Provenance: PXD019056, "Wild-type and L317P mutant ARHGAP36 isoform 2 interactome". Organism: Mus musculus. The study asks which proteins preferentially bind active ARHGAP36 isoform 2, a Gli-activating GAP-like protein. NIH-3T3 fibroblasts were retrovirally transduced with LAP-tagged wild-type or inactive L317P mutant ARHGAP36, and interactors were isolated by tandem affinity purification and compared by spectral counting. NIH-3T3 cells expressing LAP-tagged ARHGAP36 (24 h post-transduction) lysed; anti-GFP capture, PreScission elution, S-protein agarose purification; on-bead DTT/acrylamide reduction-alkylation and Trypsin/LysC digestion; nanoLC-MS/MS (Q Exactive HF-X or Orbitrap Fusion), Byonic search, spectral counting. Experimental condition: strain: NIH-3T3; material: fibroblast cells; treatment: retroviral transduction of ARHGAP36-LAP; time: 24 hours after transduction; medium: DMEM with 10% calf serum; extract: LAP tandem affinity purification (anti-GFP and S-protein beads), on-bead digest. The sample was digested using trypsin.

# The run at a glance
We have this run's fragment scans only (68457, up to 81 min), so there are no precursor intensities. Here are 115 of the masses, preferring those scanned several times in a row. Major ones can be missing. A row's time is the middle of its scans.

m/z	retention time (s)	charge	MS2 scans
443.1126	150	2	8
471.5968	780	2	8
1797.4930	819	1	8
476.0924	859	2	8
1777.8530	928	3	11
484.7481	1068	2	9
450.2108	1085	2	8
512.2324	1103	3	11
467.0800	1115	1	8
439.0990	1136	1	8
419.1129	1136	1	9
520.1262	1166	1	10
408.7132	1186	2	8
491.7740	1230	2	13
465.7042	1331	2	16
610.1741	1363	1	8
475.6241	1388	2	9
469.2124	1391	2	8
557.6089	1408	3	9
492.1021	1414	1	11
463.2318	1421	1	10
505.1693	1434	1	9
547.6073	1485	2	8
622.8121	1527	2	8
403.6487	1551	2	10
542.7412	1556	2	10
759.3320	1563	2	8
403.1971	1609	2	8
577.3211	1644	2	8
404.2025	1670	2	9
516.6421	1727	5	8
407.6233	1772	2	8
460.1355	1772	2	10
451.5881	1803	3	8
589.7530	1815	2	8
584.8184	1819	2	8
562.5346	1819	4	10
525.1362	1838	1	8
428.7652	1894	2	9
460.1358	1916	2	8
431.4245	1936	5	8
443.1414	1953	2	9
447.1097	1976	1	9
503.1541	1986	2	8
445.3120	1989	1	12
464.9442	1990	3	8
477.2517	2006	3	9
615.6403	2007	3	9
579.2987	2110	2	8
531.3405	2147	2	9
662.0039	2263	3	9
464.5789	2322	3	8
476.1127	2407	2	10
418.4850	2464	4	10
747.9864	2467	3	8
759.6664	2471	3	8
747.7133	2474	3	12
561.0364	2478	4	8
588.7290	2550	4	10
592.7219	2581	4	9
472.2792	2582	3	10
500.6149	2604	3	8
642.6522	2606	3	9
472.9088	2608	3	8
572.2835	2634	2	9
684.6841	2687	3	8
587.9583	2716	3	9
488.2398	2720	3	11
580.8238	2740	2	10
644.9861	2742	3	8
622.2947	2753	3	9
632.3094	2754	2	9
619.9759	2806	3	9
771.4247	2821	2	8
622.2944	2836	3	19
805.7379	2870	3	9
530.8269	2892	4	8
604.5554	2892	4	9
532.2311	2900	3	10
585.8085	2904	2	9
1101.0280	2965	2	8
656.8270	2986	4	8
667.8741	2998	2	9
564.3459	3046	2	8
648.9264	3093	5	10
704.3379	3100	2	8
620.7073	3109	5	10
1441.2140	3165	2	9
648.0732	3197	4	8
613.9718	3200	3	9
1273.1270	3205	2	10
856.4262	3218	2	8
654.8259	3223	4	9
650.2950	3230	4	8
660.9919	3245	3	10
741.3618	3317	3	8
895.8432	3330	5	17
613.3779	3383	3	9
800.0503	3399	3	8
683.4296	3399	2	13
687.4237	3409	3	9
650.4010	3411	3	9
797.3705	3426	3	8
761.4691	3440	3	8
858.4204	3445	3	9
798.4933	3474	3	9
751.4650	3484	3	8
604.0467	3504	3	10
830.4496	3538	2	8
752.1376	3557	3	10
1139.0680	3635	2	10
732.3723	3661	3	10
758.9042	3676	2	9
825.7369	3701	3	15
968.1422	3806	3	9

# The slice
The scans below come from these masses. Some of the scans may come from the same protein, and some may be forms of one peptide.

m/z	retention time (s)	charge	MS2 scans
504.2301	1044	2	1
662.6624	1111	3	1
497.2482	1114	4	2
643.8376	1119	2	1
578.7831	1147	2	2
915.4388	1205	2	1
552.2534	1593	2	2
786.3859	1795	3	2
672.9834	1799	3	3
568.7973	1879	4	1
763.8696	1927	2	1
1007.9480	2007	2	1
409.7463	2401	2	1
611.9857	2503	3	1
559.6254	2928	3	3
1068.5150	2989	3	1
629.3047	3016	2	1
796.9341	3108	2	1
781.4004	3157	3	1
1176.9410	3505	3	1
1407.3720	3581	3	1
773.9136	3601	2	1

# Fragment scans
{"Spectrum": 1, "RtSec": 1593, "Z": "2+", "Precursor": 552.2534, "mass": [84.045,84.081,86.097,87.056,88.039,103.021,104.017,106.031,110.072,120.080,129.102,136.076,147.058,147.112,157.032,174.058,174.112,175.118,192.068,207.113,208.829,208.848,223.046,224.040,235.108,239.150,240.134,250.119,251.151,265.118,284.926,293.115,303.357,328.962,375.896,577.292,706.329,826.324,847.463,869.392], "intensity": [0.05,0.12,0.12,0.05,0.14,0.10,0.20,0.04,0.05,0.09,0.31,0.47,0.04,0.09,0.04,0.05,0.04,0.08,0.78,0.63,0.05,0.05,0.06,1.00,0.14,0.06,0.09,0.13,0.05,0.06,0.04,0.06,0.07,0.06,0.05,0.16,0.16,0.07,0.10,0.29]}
Interpreted peaks: 175.118 -> y1, 577.292 -> y5, 706.329 -> y6, 869.392 -> y7, 235.108 -> b2, 207.113 -> a2, 84.045 -> E-H2O immonium, 120.080 -> F immonium, 136.076 -> Y immonium
Plausible peptides:
* SFYETETAR, 99%

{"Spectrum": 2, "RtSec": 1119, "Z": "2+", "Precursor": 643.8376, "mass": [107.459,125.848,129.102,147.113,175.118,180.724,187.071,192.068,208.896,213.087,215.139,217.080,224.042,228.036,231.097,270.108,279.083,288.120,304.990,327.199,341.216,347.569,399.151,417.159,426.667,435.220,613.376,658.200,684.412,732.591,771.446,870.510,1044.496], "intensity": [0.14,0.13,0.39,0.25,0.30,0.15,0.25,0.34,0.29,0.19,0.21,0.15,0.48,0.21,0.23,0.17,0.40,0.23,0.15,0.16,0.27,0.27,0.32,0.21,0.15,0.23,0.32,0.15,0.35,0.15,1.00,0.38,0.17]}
Interpreted peaks: 147.113 -> y1, 613.376 -> y6, 684.412 -> y7, 771.446 -> y8, 870.510 -> y9, 187.071 -> b2, 288.120 -> b3, 417.159 -> b4, 129.102 -> y1-H2O, 270.108 -> b3-H2O, 399.151 -> b4-H2O
Plausible peptides:
* ADTEVSAAAARPK, 99%

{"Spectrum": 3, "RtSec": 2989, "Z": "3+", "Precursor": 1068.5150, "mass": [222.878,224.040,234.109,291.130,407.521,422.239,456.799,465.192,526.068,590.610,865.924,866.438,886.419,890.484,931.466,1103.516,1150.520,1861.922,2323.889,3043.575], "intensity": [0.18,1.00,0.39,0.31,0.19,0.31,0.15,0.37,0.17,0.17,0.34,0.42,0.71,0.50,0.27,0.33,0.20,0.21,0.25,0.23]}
Interpreted peaks: 234.109 -> y2, 291.130 -> y3, 465.192 -> y5, 886.419 -> y10, 890.484 -> b8, 1861.922 -> b17, 931.466 -> b17 2+, 422.239 -> int. PGGPI
Plausible peptides:
* RSPEHLGLPQSQSALEMPNGSTPGGPISSGSQ, 60%

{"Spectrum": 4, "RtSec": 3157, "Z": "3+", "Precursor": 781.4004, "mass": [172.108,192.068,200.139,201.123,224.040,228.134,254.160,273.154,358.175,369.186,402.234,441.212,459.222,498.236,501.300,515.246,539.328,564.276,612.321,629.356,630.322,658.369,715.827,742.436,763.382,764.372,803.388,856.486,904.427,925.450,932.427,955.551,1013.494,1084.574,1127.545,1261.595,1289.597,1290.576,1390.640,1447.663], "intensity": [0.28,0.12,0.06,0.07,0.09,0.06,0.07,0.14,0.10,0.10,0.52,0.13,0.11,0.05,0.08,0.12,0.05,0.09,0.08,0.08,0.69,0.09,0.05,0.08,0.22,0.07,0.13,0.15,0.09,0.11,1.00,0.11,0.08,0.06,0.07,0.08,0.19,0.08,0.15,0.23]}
Interpreted peaks: 402.234 -> y4, 501.300 -> y5, 629.356 -> y6, 742.436 -> y7, 856.486 -> y8, 955.551 -> y9, 1084.574 -> y10, 201.123 -> b2, 658.369 -> b6, 1013.494 -> b9, 1127.545 -> b10, 564.276 -> b10 2+, 200.139 -> y2-H2O, 612.321 -> y6-NH3, 539.328 -> b5-H2O
Plausible peptides:
* LSLKDTPEENMEVNIQVPSAK, 90%

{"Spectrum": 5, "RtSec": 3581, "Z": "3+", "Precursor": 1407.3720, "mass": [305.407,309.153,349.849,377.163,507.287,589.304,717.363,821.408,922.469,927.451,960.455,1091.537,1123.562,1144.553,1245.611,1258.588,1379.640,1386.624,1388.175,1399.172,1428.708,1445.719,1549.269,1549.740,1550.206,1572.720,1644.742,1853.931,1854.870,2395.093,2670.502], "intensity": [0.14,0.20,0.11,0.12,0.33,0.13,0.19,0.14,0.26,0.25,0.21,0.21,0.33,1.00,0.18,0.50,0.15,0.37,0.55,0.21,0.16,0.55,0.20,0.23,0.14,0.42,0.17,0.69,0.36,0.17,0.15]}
Interpreted peaks: 589.304 -> y5, 717.363 -> y6, 960.455 -> y8, 1144.553 -> y10, 1258.588 -> y11, 1386.624 -> y12, 1572.720 -> y13, 1853.931 -> y16, 927.451 -> y16 2+, 1388.175 -> y24 2+, 1549.269 -> y28 2+, 1123.562 -> b11, 1445.719 -> b15, 1428.708 -> b15-NH3, 309.153 -> int. NPP, 507.287 -> int. PPNVV
Plausible peptides:
* SAPVPVTTQQNPPGAPPNVVWQTPLAWQNPSGWQNQTAR, 90%

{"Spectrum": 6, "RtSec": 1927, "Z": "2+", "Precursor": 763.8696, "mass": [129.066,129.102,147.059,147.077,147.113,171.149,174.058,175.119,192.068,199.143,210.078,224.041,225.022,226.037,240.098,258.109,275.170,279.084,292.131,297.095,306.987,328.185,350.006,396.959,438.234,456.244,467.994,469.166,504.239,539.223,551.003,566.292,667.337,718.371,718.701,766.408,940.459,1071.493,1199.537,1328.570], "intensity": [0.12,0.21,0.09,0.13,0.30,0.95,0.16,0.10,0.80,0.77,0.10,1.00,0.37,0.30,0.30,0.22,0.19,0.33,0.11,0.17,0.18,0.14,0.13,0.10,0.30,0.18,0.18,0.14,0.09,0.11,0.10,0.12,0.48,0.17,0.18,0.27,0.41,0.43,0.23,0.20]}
Interpreted peaks: 147.113 -> y1, 275.170 -> y2, 438.234 -> y3, 566.292 -> y4, 667.337 -> y5, 766.408 -> y6, 940.459 -> y7, 1071.493 -> y8, 199.143 -> b2, 328.185 -> b3, 456.244 -> b4, 129.102 -> y1-H2O, 171.149 -> a2, 240.098 -> int. EQ-H2O, 258.109 -> int. EQ
Plausible peptides:
* VVEQMC[+71.0371]VTQYQK, 99%

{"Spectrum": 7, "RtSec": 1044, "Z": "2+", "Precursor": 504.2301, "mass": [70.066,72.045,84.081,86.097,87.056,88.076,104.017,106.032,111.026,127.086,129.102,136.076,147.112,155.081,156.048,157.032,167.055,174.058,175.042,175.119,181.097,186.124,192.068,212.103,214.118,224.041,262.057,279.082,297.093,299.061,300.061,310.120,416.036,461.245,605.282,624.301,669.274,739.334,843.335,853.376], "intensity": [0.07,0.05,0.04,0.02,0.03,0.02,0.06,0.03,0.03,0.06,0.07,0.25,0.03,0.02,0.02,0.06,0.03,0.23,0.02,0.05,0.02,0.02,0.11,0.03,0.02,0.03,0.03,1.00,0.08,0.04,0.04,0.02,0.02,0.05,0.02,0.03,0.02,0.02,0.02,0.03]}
Interpreted peaks: 175.119 -> y1, 461.245 -> y4, 739.334 -> y6, 853.376 -> y7, 155.081 -> b2, 127.086 -> a2, 70.066 -> P immonium, 87.056 -> N immonium, 136.076 -> Y immonium
Plausible peptides:
* GPNDYSQAR, 99%

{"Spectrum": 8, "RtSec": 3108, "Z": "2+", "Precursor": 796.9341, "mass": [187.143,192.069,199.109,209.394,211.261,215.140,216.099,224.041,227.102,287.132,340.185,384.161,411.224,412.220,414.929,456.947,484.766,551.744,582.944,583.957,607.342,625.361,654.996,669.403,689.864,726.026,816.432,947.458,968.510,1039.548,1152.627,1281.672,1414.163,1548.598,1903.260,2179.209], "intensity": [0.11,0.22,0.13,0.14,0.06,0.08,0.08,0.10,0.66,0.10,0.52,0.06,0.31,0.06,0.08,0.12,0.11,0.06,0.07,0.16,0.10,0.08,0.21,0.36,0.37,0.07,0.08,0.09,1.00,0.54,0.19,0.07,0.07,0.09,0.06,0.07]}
Interpreted peaks: 669.403 -> y6, 968.510 -> y9, 484.766 -> y9 2+, 1039.548 -> y10, 1152.627 -> y11, 1281.672 -> y12, 689.864 -> y13 2+, 215.140 -> b2, 625.361 -> b6, 607.342 -> b6-H2O, 187.143 -> a2, 199.109 -> int. PE-CO, 227.102 -> int. PE, 340.185 -> int. LPE, 411.224 -> int. PEIA
Plausible peptides:
* TLPEIAPSDPVQIGR, 90%

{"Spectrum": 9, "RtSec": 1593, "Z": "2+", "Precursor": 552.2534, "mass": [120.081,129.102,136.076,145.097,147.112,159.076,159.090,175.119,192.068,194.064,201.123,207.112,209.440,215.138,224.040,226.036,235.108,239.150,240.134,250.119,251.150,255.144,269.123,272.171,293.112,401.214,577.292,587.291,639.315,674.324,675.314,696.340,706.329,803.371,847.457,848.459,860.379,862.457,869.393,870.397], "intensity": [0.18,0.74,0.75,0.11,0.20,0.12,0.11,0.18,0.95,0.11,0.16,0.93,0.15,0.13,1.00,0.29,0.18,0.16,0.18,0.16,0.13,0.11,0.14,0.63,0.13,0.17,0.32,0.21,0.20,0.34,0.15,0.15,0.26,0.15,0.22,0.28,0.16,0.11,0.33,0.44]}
Same precursor as scan 1 and at about the same time. Shared peaks include scan 1's b2, y1, y5, y6 and y7.
Interpreted peaks: 175.119 -> y1, 577.292 -> y5, 706.329 -> y6, 869.393 -> y7, 235.108 -> b2, 207.112 -> a2, 120.081 -> F immonium, 136.076 -> Y immonium
Plausible peptides:
* SFYETETAR, 98%
Another precursor seems to contribute: ERPGAGAGTGESWEPR (3+), giving 272.171 -> y2, 401.214 -> y3, 587.291 -> y4, 639.315 -> b7, 674.324 -> y5, 696.340 -> b8

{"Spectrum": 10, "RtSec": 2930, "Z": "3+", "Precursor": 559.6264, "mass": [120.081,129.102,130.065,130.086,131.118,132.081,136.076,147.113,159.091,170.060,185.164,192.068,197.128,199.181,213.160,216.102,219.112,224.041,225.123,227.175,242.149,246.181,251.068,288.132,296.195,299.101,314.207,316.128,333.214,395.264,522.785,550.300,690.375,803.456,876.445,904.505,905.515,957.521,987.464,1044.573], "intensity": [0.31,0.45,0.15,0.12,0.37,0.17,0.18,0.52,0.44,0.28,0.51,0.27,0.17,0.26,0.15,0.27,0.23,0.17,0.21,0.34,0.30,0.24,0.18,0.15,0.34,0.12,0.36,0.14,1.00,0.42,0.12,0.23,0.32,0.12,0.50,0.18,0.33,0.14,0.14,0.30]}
Interpreted peaks: 147.113 -> y1, 690.375 -> y6, 803.456 -> y7, 957.521 -> y9, 1044.573 -> y10, 522.785 -> y10 2+, 316.128 -> b2, 129.102 -> y1-H2O, 130.086 -> y1-NH3, 288.132 -> a2, 120.081 -> F immonium, 159.091 -> W immonium
Plausible peptides:
* WEAFVSGPLAETNKK, 90%

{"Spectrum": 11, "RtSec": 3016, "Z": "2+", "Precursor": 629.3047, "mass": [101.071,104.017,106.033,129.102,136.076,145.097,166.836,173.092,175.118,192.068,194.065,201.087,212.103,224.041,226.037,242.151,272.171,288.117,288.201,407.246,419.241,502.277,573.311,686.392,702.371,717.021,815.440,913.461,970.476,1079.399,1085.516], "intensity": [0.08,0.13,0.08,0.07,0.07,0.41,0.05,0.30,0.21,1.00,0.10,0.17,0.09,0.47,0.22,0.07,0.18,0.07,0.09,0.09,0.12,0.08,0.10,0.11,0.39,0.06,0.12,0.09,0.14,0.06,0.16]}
Interpreted peaks: 175.118 -> y1, 288.201 -> y2, 419.241 -> y3, 702.371 -> y5, 913.461 -> y7, 970.476 -> y8, 1085.516 -> y9, 173.092 -> b2, 288.117 -> b3, 145.097 -> a2
Plausible peptides:
* TADGPNPWMLR, 99%

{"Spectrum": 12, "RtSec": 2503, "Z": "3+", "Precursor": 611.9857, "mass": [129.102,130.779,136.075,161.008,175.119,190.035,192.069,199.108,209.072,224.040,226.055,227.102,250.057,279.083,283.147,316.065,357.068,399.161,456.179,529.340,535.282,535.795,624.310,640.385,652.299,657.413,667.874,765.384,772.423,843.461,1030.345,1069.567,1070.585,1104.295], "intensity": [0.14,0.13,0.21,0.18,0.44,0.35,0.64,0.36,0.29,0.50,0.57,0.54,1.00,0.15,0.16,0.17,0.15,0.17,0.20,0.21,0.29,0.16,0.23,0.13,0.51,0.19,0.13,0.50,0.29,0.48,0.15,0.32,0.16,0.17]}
Interpreted peaks: 175.119 -> y1, 529.340 -> y4, 657.413 -> y5, 772.423 -> y6, 843.461 -> y7, 1069.567 -> y9, 535.282 -> y9 2+, 399.161 -> b4, 456.179 -> b5, 652.299 -> b7, 765.384 -> b8, 640.385 -> y5-NH3, 624.310 -> a7
Plausible peptides:
* SSSHGPVLPEADQQILR, 99%

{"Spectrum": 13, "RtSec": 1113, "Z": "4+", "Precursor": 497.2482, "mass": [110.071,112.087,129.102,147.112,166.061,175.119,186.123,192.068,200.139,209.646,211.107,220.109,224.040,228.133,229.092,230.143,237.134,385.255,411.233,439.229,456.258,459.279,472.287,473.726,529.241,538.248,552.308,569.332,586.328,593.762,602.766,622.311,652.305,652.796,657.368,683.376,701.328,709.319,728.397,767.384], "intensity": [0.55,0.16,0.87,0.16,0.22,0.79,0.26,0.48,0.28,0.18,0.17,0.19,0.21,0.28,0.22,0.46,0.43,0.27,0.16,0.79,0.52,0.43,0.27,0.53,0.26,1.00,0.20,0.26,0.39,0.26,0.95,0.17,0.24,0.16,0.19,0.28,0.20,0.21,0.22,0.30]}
Interpreted peaks: 175.119 -> y1, 459.279 -> y3, 230.143 -> y3 2+, 473.726 -> y8 2+, 538.248 -> y9 2+, 602.766 -> y10 2+, 652.305 -> y11 2+, 709.319 -> y12 2+, 456.258 -> b4, 569.332 -> b5, 683.376 -> b6, 701.328 -> y6-NH3, 529.241 -> y9-H2O 2+, 593.762 -> y10-H2O 2+, 439.229 -> b4-NH3, 552.308 -> b5-NH3, 200.139 -> int. NL-CO, 228.133 -> int. NL, 229.092 -> int. NN, 112.087 -> R-NH3 immonium
Plausible peptides:
* KVNNLNVEENNSGDQRR, 99%

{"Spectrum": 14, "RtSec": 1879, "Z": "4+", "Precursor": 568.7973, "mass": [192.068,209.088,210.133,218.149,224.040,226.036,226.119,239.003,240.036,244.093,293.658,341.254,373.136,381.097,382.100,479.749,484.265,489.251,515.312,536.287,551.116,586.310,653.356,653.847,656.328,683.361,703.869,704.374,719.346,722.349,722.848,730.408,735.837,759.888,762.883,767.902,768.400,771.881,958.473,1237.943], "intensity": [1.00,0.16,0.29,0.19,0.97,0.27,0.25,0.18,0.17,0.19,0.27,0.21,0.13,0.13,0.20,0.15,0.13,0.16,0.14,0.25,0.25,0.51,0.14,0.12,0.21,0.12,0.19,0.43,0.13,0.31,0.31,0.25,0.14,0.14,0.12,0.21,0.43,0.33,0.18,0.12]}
Interpreted peaks: 218.149 -> y2, 958.473 -> y8, 479.749 -> y8 2+, 536.287 -> y9 2+, 722.349 -> y12 2+, 771.881 -> y13 2+, 341.254 -> b3, 515.312 -> b5, 730.408 -> b7, 759.888 -> b14 2+, 656.328 -> y11-NH3 2+, 762.883 -> y13-H2O 2+, 373.136 -> int. DQE, 722.848 -> y12 2+ iso1
Plausible peptides:
* KVISSSQVDQEIGFNRHEAK, 90%

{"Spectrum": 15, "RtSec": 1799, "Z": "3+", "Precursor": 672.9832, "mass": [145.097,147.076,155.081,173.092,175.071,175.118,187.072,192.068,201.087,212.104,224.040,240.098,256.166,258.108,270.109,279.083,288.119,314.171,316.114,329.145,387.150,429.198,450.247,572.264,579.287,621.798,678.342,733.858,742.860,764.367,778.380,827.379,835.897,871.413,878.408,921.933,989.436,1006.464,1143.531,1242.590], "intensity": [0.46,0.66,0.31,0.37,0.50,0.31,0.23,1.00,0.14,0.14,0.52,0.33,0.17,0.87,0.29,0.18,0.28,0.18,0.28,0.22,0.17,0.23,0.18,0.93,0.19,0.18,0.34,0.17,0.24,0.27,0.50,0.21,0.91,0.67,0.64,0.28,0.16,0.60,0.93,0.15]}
Interpreted peaks: 175.118 -> y1, 450.247 -> y3, 579.287 -> y4, 764.367 -> y6, 878.408 -> y7, 1006.464 -> y8, 1143.531 -> y9, 572.264 -> y9 2+, 1242.590 -> y10, 621.798 -> y10 2+, 678.342 -> y11 2+, 742.860 -> y12 2+, 778.380 -> y13 2+, 835.897 -> y14 2+, 871.413 -> y15 2+, 175.071 -> b2, 989.436 -> y8-NH3, 733.858 -> y12-H2O 2+, 827.379 -> y14-NH3 2+, 258.108 -> b3-H2O, 329.145 -> b4-H2O, 147.076 -> a2, 145.097 -> int. TA-CO, 155.081 -> int. TA-H2O, 173.092 -> int. TA, 187.072 -> int. AD, 201.087 -> int. AE, 270.109 -> int. TAD-H2O, 288.119 -> int. TAD, 314.171 -> int. AEL, 316.114 -> int. DAE, 387.150 -> int. ADAE, 429.198 -> int. DAEL
Plausible peptides:
* SSTADAELVHQNGQEFQR, 99%

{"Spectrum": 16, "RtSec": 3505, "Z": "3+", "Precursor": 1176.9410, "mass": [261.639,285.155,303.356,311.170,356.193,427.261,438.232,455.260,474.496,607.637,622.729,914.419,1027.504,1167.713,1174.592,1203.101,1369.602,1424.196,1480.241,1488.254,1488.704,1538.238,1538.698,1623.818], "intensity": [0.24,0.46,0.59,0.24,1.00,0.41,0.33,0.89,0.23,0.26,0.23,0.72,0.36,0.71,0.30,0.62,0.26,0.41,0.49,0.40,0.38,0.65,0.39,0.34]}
Interpreted peaks: 914.419 -> y7, 1027.504 -> y8, 1174.592 -> y20 2+, 1203.101 -> y21 2+, 1424.196 -> y25 2+, 1488.254 -> y26 2+, 285.155 -> b3, 356.193 -> b4, 455.260 -> b5, 438.232 -> b5-NH3, 427.261 -> a5
Plausible peptides:
* VANAVVQNAEQGPNAEQLGQLLKELPEEQQQR, 90%

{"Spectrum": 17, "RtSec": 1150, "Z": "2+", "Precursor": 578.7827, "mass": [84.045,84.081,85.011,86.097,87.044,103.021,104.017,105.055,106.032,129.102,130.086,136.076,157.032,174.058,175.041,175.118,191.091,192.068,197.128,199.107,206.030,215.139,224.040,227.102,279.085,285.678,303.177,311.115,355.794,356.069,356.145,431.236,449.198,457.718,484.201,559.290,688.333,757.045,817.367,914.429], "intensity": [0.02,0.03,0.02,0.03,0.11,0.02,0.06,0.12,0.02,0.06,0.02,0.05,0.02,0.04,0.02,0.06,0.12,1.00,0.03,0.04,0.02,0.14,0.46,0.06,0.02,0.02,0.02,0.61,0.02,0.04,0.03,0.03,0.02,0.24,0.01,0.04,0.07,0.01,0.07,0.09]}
Interpreted peaks: 175.118 -> y1, 303.177 -> y2, 431.236 -> y3, 559.290 -> y4, 688.333 -> y5, 817.367 -> y6, 914.429 -> y7, 457.718 -> y7 2+, 449.198 -> y7-NH3 2+, 215.139 -> a2, 356.145 -> int. PEE, 484.201 -> int. PEEQ, 84.045 -> E-H2O immonium, 86.097 -> L/I immonium
Plausible peptides:
* ELPEEQQQR, 99%

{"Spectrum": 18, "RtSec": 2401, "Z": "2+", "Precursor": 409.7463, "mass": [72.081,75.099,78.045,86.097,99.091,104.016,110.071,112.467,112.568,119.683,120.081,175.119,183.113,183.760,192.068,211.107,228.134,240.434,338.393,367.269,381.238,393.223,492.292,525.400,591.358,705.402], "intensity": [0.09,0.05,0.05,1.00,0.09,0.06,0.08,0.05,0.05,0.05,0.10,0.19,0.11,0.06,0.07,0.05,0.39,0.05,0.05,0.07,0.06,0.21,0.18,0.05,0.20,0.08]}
Interpreted peaks: 175.119 -> y1, 393.223 -> y3, 492.292 -> y4, 591.358 -> y5, 705.402 -> y6, 228.134 -> b2, 211.107 -> b2-NH3, 72.081 -> V immonium, 86.097 -> L/I immonium, 120.081 -> F immonium
Plausible peptides:
* INVVAFR, 99%

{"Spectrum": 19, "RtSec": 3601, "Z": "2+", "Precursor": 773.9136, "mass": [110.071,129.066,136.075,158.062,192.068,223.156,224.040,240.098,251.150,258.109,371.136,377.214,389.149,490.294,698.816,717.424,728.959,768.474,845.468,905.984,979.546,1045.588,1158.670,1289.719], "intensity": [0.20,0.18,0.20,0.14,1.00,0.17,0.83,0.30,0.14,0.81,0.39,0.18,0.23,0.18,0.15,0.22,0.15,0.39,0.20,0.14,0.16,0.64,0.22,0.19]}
Interpreted peaks: 377.214 -> y3, 490.294 -> y4, 717.424 -> y6, 845.468 -> y7, 1045.588 -> y9, 1158.670 -> y10, 1289.719 -> y11, 258.109 -> b2, 389.149 -> b3, 240.098 -> b2-H2O, 371.136 -> b3-H2O
Plausible peptides:
* EQMISLQNLLTTR, 99%

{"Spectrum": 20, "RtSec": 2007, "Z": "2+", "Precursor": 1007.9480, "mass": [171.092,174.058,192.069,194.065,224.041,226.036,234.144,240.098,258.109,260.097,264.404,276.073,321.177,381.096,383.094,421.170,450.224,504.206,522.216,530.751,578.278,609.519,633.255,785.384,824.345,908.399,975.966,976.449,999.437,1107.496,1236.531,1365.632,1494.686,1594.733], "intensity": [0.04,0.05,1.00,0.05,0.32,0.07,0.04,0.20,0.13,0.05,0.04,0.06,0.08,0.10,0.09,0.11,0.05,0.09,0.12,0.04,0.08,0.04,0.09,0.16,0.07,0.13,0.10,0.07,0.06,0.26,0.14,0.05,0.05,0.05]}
Interpreted peaks: 234.144 -> y2, 321.177 -> y3, 450.224 -> y4, 578.278 -> y5, 824.345 -> y7, 1107.496 -> y10, 1236.531 -> y11, 1594.733 -> y14, 258.109 -> b2, 421.170 -> b3, 522.216 -> b4, 908.399 -> b7, 240.098 -> b2-H2O, 504.206 -> b4-H2O, 633.255 -> b5-H2O, 999.437 -> precursor-NH3 2+
Plausible peptides:
* [+42.0106]-SQYTEKEPSVMDQESSK, 99%

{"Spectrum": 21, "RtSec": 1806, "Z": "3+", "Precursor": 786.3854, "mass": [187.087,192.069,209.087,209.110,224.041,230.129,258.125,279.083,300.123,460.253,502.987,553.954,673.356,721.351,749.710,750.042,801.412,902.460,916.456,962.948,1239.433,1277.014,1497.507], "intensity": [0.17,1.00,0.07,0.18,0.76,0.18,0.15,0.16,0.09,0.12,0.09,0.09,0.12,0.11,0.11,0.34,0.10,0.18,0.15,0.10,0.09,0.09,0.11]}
Interpreted peaks: 460.253 -> y4, 673.356 -> y6, 801.412 -> y7, 902.460 -> y8, 721.351 -> y14 2+, 258.125 -> b2, 916.456 -> b8, 230.129 -> a2
Plausible peptides:
* AWNDTTKVPGADAQTQNVNQAK, 90%

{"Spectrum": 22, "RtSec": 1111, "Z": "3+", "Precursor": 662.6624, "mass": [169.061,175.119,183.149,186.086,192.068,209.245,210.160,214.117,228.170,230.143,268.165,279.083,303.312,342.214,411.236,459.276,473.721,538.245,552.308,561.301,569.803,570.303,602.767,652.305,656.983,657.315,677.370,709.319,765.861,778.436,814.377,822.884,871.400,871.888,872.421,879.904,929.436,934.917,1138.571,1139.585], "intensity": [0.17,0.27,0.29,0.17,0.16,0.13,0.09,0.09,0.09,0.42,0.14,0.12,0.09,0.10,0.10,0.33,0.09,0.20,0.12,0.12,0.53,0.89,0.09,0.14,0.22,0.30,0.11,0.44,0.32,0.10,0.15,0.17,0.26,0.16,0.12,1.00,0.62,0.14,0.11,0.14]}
Same neutral mass as scan 13, at another charge and at about the same time. Shared peaks include that scan's y1, y3, y3 2+, y8 2+, y9 2+, y10 2+, y11 2+ and y12 2+.
Interpreted peaks: 175.119 -> y1, 459.276 -> y3, 230.143 -> y3 2+, 473.721 -> y8 2+, 538.245 -> y9 2+, 602.767 -> y10 2+, 652.305 -> y11 2+, 709.319 -> y12 2+, 765.861 -> y13 2+, 822.884 -> y14 2+, 879.904 -> y15 2+, 929.436 -> y16 2+, 228.170 -> b2, 342.214 -> b3, 814.377 -> y7-H2O, 871.400 -> y15-NH3 2+, 210.160 -> b2-H2O, 552.308 -> b5-NH3, 656.983 -> precursor-NH3 3+, 214.117 -> int. VN, 657.315 -> precursor-NH3 3+ iso1
Plausible peptides:
* KVNNLNVEENNSGDQRR, 99%

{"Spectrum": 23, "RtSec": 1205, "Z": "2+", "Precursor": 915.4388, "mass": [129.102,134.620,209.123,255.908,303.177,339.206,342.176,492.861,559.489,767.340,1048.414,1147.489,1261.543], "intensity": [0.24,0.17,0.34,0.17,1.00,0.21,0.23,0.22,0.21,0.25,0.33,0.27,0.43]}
Interpreted peaks: 303.177 -> y2, 1048.414 -> y9, 1147.489 -> y10, 1261.543 -> y11, 342.176 -> int. NNL
Plausible peptides:
* KVNNLNVEENNSGDQR, 90%

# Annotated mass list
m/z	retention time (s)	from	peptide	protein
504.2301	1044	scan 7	GPNDYSQAR	Maged1
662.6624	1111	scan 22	KVNNLNVEENNSGDQRR	Maged1
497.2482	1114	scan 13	KVNNLNVEENNSGDQRR	Maged1
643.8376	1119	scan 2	ADTEVSAAAARPK	Maged1
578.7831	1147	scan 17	ELPEEQQQR	Ppp6r1
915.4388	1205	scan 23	KVNNLNVEENNSGDQR	Maged1
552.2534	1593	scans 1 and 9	SFYETETAR	Atg2b
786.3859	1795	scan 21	AWNDTTKVPGADAQTQNVNQAK	Maged1
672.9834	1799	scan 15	SSTADAELVHQNGQEFQR	Pja2
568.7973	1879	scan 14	KVISSSQVDQEIGFNRHEAK	Pja2
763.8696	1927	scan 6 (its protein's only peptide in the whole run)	VVEQMC[+71.0371]VTQYQK	Prnp (rests on one peptide)
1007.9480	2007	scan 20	[+42.0106]-SQYTEKEPSVMDQESSK	Pja2
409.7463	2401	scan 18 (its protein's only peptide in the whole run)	INVVAFR	Mastl (rests on one peptide)
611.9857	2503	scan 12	SSSHGPVLPEADQQILR	Atg2b
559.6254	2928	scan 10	WEAFVSGPLAETNKK	Ppp6r1
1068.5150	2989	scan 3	RSPEHLGLPQSQSALEMPNGSTPGGPISSGSQ (uncertain)	Ppp6r1, if the peptide is right
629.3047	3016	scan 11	TADGPNPWMLR	Utp14a
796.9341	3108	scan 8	TLPEIAPSDPVQIGR	Atg2b
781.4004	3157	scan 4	LSLKDTPEENMEVNIQVPSAK	Ahnak2
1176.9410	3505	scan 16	VANAVVQNAEQGPNAEQLGQLLKELPEEQQQR	Ppp6r1
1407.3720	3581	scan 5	SAPVPVTTQQNPPGAPPNVVWQTPLAWQNPSGWQNQTAR	Maged1
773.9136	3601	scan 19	EQMISLQNLLTTR	Utp14a

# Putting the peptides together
- Scans 1, 8, 9 and 12: 3 peptides of Autophagy-related protein 2 homolog B (Atg2b, Q80XK6). These scans cover residues 273-287, 389-397 and 1393-1409 of its 2075 residues.
- Scans 2, 5, 7, 13, 21, 22 and 23: 6 peptides of Melanoma-associated antigen D1 (Maged1, Q9QYH6). These scans cover residues 68-80, 92-100, 182-203, 246-262 and 272-310 of its 775 residues.
- Scans 10, 16 and 17: 3 peptides of Serine/threonine-protein phosphatase 6 regulatory subunit 1 (Ppp6r1, Q7TSI3). These scans cover residues 470-516 of its 856 residues. Scan 3 may belong here too.
- Scans 11 and 19: 2 peptides of U3 small nucleolar RNA-associated protein 14 homolog A (Utp14a, Q640M1). These scans cover residues 366-376 and 552-564 of its 767 residues.
- Scans 14, 15 and 20: 3 peptides of E3 ubiquitin-protein ligase Praja-2 (Pja2, Q80U04). These scans cover residues 2-18, 240-257 and 317-336 of its 707 residues.